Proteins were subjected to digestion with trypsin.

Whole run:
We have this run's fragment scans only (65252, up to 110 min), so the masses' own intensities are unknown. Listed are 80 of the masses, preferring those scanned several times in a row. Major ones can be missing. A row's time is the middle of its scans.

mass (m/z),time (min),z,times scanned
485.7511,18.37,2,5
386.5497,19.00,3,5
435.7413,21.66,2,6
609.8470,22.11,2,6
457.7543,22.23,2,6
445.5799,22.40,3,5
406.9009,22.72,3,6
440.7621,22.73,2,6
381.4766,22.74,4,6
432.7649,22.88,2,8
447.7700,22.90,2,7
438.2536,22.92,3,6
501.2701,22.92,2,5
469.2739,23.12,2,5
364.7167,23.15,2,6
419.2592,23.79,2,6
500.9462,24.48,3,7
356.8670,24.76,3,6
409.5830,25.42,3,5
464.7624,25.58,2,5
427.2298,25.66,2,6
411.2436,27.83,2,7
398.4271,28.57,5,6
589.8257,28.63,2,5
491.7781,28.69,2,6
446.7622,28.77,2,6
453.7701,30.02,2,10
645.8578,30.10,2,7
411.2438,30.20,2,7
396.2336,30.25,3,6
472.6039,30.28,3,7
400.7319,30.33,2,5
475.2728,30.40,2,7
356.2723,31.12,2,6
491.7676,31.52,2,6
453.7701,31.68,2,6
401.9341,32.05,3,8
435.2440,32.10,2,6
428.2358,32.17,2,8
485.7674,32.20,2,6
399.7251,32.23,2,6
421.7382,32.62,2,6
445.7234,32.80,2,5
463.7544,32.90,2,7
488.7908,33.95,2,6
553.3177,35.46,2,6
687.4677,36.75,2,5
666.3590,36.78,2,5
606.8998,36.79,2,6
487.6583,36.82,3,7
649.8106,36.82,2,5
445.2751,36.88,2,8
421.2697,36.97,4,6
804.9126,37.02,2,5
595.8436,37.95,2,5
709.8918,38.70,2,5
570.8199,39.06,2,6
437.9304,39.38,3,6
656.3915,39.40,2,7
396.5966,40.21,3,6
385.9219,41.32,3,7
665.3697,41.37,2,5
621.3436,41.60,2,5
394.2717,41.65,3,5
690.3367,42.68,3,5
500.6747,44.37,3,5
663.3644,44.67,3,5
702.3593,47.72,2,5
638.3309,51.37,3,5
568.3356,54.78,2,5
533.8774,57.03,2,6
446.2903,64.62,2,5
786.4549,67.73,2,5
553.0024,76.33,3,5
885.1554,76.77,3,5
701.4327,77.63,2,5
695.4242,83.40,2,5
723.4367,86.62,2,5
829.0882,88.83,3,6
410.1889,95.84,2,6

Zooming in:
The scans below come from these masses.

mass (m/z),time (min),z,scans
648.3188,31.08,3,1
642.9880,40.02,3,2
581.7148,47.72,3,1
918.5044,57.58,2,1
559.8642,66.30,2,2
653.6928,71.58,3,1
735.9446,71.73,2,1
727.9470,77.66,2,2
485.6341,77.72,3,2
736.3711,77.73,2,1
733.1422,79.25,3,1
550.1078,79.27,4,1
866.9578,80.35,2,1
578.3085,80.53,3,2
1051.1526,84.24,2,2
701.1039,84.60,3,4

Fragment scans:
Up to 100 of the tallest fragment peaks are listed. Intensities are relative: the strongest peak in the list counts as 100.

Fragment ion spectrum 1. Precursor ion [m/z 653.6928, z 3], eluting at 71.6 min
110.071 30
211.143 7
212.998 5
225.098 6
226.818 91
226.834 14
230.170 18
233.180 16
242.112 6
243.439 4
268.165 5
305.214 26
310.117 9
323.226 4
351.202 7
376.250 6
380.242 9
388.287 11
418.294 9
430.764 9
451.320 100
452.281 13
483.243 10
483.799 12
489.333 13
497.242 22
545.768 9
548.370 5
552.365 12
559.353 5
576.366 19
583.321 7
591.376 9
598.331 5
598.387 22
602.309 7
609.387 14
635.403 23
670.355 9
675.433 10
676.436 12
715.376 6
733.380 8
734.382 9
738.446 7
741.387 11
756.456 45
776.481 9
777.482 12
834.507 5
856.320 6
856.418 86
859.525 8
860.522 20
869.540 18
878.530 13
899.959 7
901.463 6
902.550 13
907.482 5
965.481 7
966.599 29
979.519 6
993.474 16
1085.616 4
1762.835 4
Fragment matches:
- y1, 451.320
- y2, 598.387
- y4, 756.456
- y5, 869.540
- y6, 966.599
- y6^2, 483.799
- b1, 452.281
- b2, 583.321
- b3, 670.355
- b4, 741.387
- b5, 856.418
- b6, 993.474
- b6^2, 497.242
- b7^2, 545.768
- b8^2, 602.309
- y4-H2O, 738.446
- a6, 965.481
- int PL, 211.143
- int PLG, 268.165
- H immonium, 110.071
- intact tag, 305.214
ID: (tmtpro)-FMSADHPLGTFK(tmtpro), near certain, 99%

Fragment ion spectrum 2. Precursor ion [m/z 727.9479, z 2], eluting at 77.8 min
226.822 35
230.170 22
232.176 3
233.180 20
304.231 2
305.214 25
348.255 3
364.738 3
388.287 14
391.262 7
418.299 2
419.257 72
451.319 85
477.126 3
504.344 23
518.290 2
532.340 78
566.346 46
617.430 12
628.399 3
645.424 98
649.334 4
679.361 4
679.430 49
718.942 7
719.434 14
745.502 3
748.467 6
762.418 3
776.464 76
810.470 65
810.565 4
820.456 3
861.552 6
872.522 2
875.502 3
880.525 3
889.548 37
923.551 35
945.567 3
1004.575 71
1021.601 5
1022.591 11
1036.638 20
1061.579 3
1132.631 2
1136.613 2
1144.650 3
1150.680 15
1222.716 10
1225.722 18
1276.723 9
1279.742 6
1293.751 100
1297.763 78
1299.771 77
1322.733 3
Fragment matches:
- y1, 451.319
- y2, 566.346
- y3, 679.430
- y4, 810.470
- y5, 923.551
- y6, 1036.638
- b1, 419.257
- b2, 532.340
- b3, 645.424
- b4, 776.464
- b5, 889.548
- b6, 1004.575
- b3-NH3, 628.399
- b5-NH3, 872.522
- a1, 391.262
- a2, 504.344
- a3, 617.430
- a4, 748.467
- a5, 861.552
- p-H2O^2, 718.942
- p-NH3^2, 719.434
- intact tag, 305.214
ID: (tmtpro)-NLLMLDK(tmtpro), near certain, 99%

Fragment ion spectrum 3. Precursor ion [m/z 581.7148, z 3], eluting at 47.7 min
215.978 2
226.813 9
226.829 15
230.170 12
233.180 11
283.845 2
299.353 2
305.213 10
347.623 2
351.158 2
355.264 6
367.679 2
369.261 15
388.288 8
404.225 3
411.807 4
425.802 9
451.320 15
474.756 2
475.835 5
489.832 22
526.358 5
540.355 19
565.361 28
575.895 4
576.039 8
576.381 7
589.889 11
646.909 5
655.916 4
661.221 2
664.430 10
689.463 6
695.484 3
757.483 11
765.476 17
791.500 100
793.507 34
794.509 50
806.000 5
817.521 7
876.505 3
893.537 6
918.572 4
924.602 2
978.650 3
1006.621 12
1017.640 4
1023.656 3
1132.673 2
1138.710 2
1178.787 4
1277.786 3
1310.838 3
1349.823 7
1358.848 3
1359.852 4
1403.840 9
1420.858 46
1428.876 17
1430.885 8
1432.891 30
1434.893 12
Fragment matches:
- y1, 451.320
- y2, 565.361
- y3, 664.430
- y4, 765.476
- y5, 893.537
- y6, 1006.621
- b1^2, 369.261
- b2^2, 425.802
- b3, 978.650
- b3^2, 489.832
- b4^2, 540.355
- b5^2, 589.889
- b6^2, 646.909
- y5-NH3, 876.505
- p-NH3^3, 576.039
- intact tag, 305.213
ID: (tmtpro)-K(tmtpro)LQTVNK(tmtpro), near certain, 99%

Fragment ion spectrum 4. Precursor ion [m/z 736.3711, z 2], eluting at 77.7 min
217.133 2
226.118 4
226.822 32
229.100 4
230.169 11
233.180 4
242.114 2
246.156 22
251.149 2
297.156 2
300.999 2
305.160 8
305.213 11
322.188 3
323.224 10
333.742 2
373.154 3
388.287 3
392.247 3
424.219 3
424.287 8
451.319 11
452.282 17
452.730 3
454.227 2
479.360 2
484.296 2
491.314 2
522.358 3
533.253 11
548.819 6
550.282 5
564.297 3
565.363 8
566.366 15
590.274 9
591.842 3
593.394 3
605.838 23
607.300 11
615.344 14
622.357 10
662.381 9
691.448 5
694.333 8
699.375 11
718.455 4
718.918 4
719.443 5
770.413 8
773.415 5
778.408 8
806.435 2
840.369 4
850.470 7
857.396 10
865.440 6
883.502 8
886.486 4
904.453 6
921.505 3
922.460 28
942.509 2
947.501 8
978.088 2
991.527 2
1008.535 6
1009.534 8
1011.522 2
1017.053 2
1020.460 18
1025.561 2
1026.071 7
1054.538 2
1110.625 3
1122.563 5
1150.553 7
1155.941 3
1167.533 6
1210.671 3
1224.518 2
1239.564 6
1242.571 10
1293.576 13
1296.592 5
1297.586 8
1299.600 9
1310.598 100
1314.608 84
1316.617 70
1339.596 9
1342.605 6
Fragment matches:
- y2, 322.188
- y4, 550.282
- y5, 607.300
- y6, 694.333
- y7, 857.396
- y8, 1020.460
- b1, 452.282
- b2, 615.344
- b3, 778.408
- b4, 865.440
- b5, 922.460
- b7, 1150.553
- y2-NH3, 305.160
- y4-NH3, 533.253
- y5-NH3, 590.274
- y7-NH3, 840.369
- b5-H2O, 904.453
- a1, 424.287
- a7, 1122.563
- int SGP, 242.114
- int SGPM, 373.154
- intact tag, 305.213
ID: (tmtpro)-FYYSGPMFR, near certain, 99%

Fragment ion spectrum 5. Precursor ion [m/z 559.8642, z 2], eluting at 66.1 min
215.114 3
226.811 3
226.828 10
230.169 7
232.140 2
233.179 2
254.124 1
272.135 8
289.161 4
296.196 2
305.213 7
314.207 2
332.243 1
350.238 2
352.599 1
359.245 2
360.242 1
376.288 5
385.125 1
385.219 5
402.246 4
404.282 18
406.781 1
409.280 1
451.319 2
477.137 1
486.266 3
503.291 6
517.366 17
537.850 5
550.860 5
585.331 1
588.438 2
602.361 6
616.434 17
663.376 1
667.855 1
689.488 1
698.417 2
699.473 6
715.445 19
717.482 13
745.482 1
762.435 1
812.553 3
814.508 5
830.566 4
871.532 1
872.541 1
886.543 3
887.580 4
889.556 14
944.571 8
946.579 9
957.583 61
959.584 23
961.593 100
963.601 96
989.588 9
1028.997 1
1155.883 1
Fragment matches:
- y2, 232.140
- y3, 289.161
- y4, 402.246
- y5, 503.291
- y6, 602.361
- y7, 715.445
- b1, 404.282
- b2, 517.366
- b3, 616.434
- b4, 717.482
- b5, 830.566
- b6, 887.580
- y2-NH3, 215.114
- y3-NH3, 272.135
- y4-NH3, 385.219
- y5-NH3, 486.266
- y6-NH3, 585.331
- y7-NH3, 698.417
- b4-H2O, 699.473
- b5-H2O, 812.553
- a1, 376.288
- a3, 588.438
- a4, 689.488
- p-H2O^2, 550.860
- int LVT-H2O, 296.196
- int LVT, 314.207
- intact tag, 305.213
ID: (tmtpro)-VLVTLGGR, near certain, 99%

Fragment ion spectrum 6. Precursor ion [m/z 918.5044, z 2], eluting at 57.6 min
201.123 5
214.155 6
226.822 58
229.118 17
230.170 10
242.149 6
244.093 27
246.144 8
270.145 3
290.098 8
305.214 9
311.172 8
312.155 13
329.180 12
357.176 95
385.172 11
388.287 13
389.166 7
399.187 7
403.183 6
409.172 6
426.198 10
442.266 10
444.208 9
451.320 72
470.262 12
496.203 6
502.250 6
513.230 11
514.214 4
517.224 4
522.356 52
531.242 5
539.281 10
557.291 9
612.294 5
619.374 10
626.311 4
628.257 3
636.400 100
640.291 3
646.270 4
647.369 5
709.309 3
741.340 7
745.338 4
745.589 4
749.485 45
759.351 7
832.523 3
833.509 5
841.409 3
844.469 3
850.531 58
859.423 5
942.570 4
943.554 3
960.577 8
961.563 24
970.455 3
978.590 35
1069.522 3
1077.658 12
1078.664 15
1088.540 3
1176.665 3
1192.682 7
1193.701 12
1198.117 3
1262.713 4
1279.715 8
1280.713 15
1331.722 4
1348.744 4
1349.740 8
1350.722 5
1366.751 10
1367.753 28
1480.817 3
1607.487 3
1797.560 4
Fragment matches:
- y1, 451.320
- y2, 522.356
- y3, 636.400
- y4, 749.485
- y5, 850.531
- y6, 978.590
- y7, 1077.658
- y8, 1192.682
- y9, 1279.715
- y10, 1366.751
- b2, 229.118
- b3, 357.176
- b4, 470.262
- b5, 557.291
- b7, 759.351
- y3-NH3, 619.374
- y5-H2O, 832.523
- y5-NH3, 833.509
- y6-H2O, 960.577
- y6-NH3, 961.563
- y10-H2O, 1348.744
- b5-H2O, 539.281
- b6-H2O, 626.311
- b7-H2O, 741.340
- b10-H2O, 1069.522
- a2, 201.123
- a3, 329.180
- a4, 442.266
- int QL-CO, 214.155
- int QL, 242.149
- int DQ, 244.093
- int SSD, 290.098
- int SSDV, 389.166
- int LSSD, 403.183
- int DQLS, 444.208
- intact tag, 305.214
- y7+i, 1078.664
ID: IDQLSSDVQTLNAK(tmtpro), near certain, 99%

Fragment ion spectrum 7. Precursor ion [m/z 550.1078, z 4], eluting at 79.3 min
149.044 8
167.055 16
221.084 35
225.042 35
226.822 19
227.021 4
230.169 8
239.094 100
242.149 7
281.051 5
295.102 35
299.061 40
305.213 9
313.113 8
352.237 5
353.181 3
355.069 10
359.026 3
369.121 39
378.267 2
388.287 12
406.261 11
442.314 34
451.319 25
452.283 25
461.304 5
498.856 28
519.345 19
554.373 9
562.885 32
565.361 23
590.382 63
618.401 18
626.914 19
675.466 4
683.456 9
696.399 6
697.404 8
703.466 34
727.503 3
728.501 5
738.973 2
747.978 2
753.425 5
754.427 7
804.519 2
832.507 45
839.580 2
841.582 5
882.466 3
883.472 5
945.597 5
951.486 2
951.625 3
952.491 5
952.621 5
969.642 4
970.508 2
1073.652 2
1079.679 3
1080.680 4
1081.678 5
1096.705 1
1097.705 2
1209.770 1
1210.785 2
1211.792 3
Fragment matches:
- y1, 451.319
- y2^2, 442.314
- y3^2, 498.856
- y4^2, 562.885
- y5^2, 626.914
- y6^2, 683.456
- y7^2, 747.978
- y8^2, 804.519
- b1, 406.261
- b2, 519.345
- b3, 590.382
- b4, 703.466
- b5, 832.507
- b6, 945.597
- b7, 1073.652
- y4-NH3^2, 554.373
- y5-NH3^2, 618.401
- y7-H2O^2, 738.973
- a1, 378.267
- intact tag, 305.213
ID: (tmtpro)-TIALELQQLK(tmtpro)K(tmtpro), near certain, 99%

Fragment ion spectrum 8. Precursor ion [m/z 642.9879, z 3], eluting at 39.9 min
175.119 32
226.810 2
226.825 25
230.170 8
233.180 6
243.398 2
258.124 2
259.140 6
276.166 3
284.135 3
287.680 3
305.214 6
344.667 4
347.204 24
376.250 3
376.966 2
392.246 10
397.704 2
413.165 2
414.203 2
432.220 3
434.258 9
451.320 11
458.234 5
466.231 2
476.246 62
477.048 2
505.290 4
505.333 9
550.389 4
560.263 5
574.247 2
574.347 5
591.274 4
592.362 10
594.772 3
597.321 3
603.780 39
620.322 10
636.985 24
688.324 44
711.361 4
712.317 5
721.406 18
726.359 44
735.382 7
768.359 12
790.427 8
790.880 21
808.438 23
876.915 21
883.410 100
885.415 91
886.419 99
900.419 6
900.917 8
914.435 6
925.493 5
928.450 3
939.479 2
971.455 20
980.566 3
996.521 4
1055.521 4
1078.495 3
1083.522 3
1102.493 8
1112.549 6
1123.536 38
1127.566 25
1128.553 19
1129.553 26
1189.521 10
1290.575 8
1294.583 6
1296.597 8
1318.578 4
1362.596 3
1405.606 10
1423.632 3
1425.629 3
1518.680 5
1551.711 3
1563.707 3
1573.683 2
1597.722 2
Fragment matches:
- y1, 175.119
- y2, 276.166
- y3, 347.204
- y4, 476.246
- y5, 591.274
- y6, 688.324
- y6^2, 344.667
- y8^2, 466.231
- y10^2, 560.263
- y11^2, 603.780
- y14^2, 768.359
- b1, 392.246
- b2, 505.333
- b3, 592.362
- b4, 721.406
- b5, 808.438
- b6, 939.479
- b8, 1083.522
- b9^2, 620.322
- b11^2, 726.359
- b12^2, 790.880
- b14^2, 876.915
- y2-NH3, 259.140
- y4-H2O, 458.234
- y5-NH3, 574.247
- y7-NH3^2, 414.203
- y8-NH3, 914.435
- y9-NH3, 971.455
- y10-NH3, 1102.493
- y11-NH3, 1189.521
- y11-H2O^2, 594.772
- y12-NH3, 1318.578
- y13-NH3, 1405.606
- y14-NH3, 1518.680
- b3-H2O, 574.347
- b5-H2O, 790.427
- p-H2O^3, 636.985
- int PDEA, 413.165
- intact tag, 305.214
ID: (tmtpro)-SISESMGSRPDEATR, near certain, 99%

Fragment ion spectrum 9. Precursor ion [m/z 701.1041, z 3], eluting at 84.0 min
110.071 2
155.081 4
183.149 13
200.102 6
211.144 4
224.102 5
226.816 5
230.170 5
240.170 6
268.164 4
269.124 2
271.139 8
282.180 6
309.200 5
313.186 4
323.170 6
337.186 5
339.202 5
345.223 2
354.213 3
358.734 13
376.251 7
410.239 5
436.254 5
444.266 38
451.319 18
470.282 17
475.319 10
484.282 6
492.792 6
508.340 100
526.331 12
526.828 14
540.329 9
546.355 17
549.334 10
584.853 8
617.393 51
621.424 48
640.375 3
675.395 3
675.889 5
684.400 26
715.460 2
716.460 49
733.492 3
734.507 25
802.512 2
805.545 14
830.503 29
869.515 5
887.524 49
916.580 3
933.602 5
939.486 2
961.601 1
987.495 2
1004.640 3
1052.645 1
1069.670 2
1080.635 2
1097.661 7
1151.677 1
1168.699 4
Fragment matches:
- y1, 451.319
- y2, 508.340
- y3, 621.424
- y4, 734.507
- y5, 805.545
- y6, 933.602
- y7, 1004.640
- b1, 376.251
- b2, 475.319
- b3, 546.355
- b4, 617.393
- b5, 716.460
- b6, 830.503
- b7, 887.524
- b9, 1097.661
- b10, 1168.699
- y6-NH3, 916.580
- b7-H2O, 869.515
- b9-NH3, 1080.635
- b10-NH3, 1151.677
- a6, 802.512
- a9, 1069.670
- int GP, 155.081
- int PI-CO, 183.149
- int AQ, 200.102
- int PI, 211.144
- int GPI, 268.164
- int NGP, 269.124
- int VNG, 271.139
- int PIA, 282.180
- int IAQ, 313.186
- int GPIA, 339.202
- int PIAQ, 410.239
ID: (tmtpro)-AVAAVNGPIAQALIGK(tmtpro), toss-up, 50% / (tmtpro)-AVAAVNGPIAQAILGK(tmtpro), toss-up, 50%

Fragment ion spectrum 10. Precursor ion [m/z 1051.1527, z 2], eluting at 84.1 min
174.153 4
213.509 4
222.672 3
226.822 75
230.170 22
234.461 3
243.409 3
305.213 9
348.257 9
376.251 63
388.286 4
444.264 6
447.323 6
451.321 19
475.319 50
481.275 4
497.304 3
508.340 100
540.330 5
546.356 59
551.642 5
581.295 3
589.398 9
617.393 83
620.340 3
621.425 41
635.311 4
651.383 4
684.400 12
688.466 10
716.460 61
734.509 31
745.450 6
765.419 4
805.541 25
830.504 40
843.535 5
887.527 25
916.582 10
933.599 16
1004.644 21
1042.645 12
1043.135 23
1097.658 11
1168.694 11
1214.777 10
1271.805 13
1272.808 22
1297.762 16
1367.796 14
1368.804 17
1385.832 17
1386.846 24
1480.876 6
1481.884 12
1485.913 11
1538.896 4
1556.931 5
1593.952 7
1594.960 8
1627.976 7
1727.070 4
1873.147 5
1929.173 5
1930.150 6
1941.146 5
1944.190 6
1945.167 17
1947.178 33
Fragment matches:
- y1, 451.321
- y2, 508.340
- y3, 621.425
- y4, 734.509
- y5, 805.541
- y6, 933.599
- y7, 1004.644
- y9, 1214.777
- y10, 1271.805
- y11, 1385.832
- b1, 376.251
- b2, 475.319
- b3, 546.356
- b4, 617.393
- b5, 716.460
- b6, 830.504
- b7, 887.527
- b9, 1097.658
- b10, 1168.694
- b12, 1367.796
- b13, 1480.876
- b14, 1593.952
- y6-NH3, 916.582
- y11-NH3, 1368.804
- a1, 348.257
- a2, 447.323
- a4, 589.398
- a5, 688.466
- p-NH3^2, 1042.645
- int PIAQA, 481.275
- intact tag, 305.213
- y11+i, 1386.846
- b14+i, 1594.960
ID: (tmtpro)-AVAAVNGPIAQALIGK(tmtpro), toss-up, 50% / (tmtpro)-AVAAVNGPIAQAILGK(tmtpro), toss-up, 50%

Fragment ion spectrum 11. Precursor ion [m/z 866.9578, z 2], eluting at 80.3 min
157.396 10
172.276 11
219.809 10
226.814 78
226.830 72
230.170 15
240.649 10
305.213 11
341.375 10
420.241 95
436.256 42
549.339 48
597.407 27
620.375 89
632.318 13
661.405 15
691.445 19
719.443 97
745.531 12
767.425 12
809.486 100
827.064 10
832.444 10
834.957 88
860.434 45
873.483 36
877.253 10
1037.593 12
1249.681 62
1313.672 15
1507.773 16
Fragment matches:
- y5, 661.405
- y7, 873.483
- y11, 1313.672
- b1, 420.241
- b3, 632.318
- b5, 860.434
- y5-CH4SO, 597.407
- y7-CH4SO, 809.486
- y9-CH4SO, 1037.593
- y11-CH4SO, 1249.681
- p-CH4SO^2, 834.957
- intact tag, 305.213
ID: (tmtpro)-DPDLDPDLLM(ox)LR, very likely, 90%

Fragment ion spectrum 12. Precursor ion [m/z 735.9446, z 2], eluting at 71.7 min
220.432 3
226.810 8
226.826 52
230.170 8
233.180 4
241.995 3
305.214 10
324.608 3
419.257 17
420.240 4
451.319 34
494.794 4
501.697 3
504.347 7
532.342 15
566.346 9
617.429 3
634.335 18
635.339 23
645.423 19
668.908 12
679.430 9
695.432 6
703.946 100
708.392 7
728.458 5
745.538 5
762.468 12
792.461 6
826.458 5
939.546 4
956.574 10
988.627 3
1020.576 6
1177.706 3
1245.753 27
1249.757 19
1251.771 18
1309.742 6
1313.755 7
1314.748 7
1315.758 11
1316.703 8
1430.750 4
Against scan 2, the neutral mass is about 15.99 Da heavier. Recurring here: that scan's b1, b2, b3, y1, y2 and y3. Moved by the same mass: scan 2's b4 to 792.461, b6 to 1020.576, y4 to 826.458, y5 to 939.546.
Fragment matches:
- y1, 451.319
- y2, 566.346
- y3, 679.430
- y4, 826.458
- y5, 939.546
- b1, 419.257
- b2, 532.342
- b3, 645.423
- b4, 792.461
- b6, 1020.576
- y4-CH4SO, 762.468
- b4-CH4SO, 728.458
- b6-CH4SO, 956.574
- a2, 504.347
- a3, 617.429
- p-CH4SO^2, 703.946
- intact tag, 305.214
ID: (tmtpro)-NLLM(ox)LDK(tmtpro), near certain, 99%

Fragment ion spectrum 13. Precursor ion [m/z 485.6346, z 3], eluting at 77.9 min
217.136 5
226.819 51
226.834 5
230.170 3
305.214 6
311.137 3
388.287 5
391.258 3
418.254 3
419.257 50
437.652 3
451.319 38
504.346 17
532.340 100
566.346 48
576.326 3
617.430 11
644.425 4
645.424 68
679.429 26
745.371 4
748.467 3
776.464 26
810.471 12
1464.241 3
The same neutral mass as scan 2, at another charge and at about the same time. Shared peaks include that scan's b1, b2, b3, b4, y1, y2, y3 and y4.
Fragment matches:
- y1, 451.319
- y2, 566.346
- y3, 679.429
- y4, 810.471
- b1, 419.257
- b2, 532.340
- b3, 645.424
- b4, 776.464
- a1, 391.258
- a2, 504.346
- a3, 617.430
- a4, 748.467
- intact tag, 305.214
ID: (tmtpro)-NLLMLDK(tmtpro), near certain, 99%

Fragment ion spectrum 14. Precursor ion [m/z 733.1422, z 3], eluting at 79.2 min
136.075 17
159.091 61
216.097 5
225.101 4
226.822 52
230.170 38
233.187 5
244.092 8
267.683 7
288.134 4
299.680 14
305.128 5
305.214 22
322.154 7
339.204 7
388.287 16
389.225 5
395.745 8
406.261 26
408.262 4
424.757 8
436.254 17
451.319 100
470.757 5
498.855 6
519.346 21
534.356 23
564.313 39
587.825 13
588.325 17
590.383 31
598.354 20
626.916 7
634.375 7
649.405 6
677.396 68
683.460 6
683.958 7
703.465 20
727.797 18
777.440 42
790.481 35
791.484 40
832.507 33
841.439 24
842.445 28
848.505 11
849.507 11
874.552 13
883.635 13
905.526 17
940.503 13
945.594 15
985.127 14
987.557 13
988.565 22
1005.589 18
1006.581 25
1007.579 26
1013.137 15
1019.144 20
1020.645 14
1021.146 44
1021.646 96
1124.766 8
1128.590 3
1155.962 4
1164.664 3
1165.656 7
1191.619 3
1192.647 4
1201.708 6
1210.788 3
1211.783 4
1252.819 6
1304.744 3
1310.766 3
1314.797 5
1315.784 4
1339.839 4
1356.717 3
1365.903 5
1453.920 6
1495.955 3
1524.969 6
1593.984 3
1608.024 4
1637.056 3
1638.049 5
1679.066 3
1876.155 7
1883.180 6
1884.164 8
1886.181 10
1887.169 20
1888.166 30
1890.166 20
Same neutral mass as scan 7, at another charge and at about the same time. Recurring here: scan 7's b3, b4, b5, b6, y1, y3^2, y5^2 and y6^2.
Fragment matches:
- y1, 451.319
- y3^2, 498.855
- y4, 1124.766
- y5, 1252.819
- y5^2, 626.916
- y6, 1365.903
- y6^2, 683.460
- y8, 1608.024
- y9, 1679.066
- b1, 406.261
- b2, 519.346
- b3, 590.383
- b4, 703.465
- b5, 832.507
- b6, 945.594
- b8, 1201.708
- b9, 1314.797
- intact tag, 305.214
- y6^2+i, 683.958
ID: (tmtpro)-TIALELQQLK(tmtpro)K(tmtpro), near certain, 99%

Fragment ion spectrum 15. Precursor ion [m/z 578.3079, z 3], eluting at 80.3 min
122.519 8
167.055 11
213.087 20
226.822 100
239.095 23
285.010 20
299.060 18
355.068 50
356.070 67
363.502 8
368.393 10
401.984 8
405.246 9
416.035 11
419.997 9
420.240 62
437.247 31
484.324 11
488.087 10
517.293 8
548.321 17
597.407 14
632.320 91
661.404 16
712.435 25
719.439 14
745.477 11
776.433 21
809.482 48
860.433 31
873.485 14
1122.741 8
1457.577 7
Same neutral mass as scan 11, in a different charge state and at about the same time. Recurring here: scan 11's b1, b3, b5, y5 and y7.
Fragment matches:
- y4, 548.321
- y5, 661.404
- y6, 776.433
- y7, 873.485
- y7^2, 437.247
- b1, 420.240
- b2, 517.293
- b3, 632.320
- b5, 860.433
- y4-CH4SO, 484.324
- y5-CH4SO, 597.407
- y6-CH4SO, 712.435
- y7-CH4SO, 809.482
- y7-CH4SO^2, 405.246
ID: (tmtpro)-DPDLDPDLLM(ox)LR, near certain, 99%

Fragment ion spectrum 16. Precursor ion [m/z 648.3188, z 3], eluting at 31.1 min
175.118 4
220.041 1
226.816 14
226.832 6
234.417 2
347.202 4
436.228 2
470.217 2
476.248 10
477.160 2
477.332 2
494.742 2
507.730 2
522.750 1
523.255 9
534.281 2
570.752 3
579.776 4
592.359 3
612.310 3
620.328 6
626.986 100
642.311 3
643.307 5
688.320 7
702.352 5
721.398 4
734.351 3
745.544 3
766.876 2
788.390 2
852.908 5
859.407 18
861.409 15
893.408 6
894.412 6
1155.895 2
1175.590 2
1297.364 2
Against scan 8, this peptide measures about 15.99 Da heavier. Recurring here: scan 8's b3, b4, y1, y3, y4 and y6. Shifted by that mass, divided by the ion's charge: scan 8's b11^2 to 734.351.
Fragment matches:
- y1, 175.118
- y3, 347.202
- y4, 476.248
- y6, 688.320
- y9^2, 494.742
- b3, 592.359
- b4, 721.398
- b11^2, 734.351
- a2, 477.332
- p-CH4SO^3, 626.986
- p-H2O^3, 642.311
ID: (tmtpro)-SISESM(ox)GSRPDEATR, very likely, 90%

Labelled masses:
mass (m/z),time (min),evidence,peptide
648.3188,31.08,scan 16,(tmtpro)-SISESM(ox)GSRPDEATR
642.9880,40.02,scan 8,(tmtpro)-SISESMGSRPDEATR
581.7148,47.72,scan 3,(tmtpro)-K(tmtpro)LQTVNK(tmtpro)
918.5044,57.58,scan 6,IDQLSSDVQTLNAK(tmtpro)
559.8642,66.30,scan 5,(tmtpro)-VLVTLGGR
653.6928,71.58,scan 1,(tmtpro)-FMSADHPLGTFK(tmtpro)
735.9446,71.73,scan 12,(tmtpro)-NLLM(ox)LDK(tmtpro)
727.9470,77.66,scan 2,(tmtpro)-NLLMLDK(tmtpro)
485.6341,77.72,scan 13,(tmtpro)-NLLMLDK(tmtpro)
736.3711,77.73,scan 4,(tmtpro)-FYYSGPMFR
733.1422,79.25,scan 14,(tmtpro)-TIALELQQLK(tmtpro)K(tmtpro)
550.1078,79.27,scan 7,(tmtpro)-TIALELQQLK(tmtpro)K(tmtpro)
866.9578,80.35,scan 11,(tmtpro)-DPDLDPDLLM(ox)LR
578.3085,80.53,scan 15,(tmtpro)-DPDLDPDLLM(ox)LR
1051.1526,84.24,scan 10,(tmtpro)-AVAAVNGPIAQALIGK(tmtpro) (I or L uncertain)
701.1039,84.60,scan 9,(tmtpro)-AVAAVNGPIAQALIGK(tmtpro) (I or L uncertain)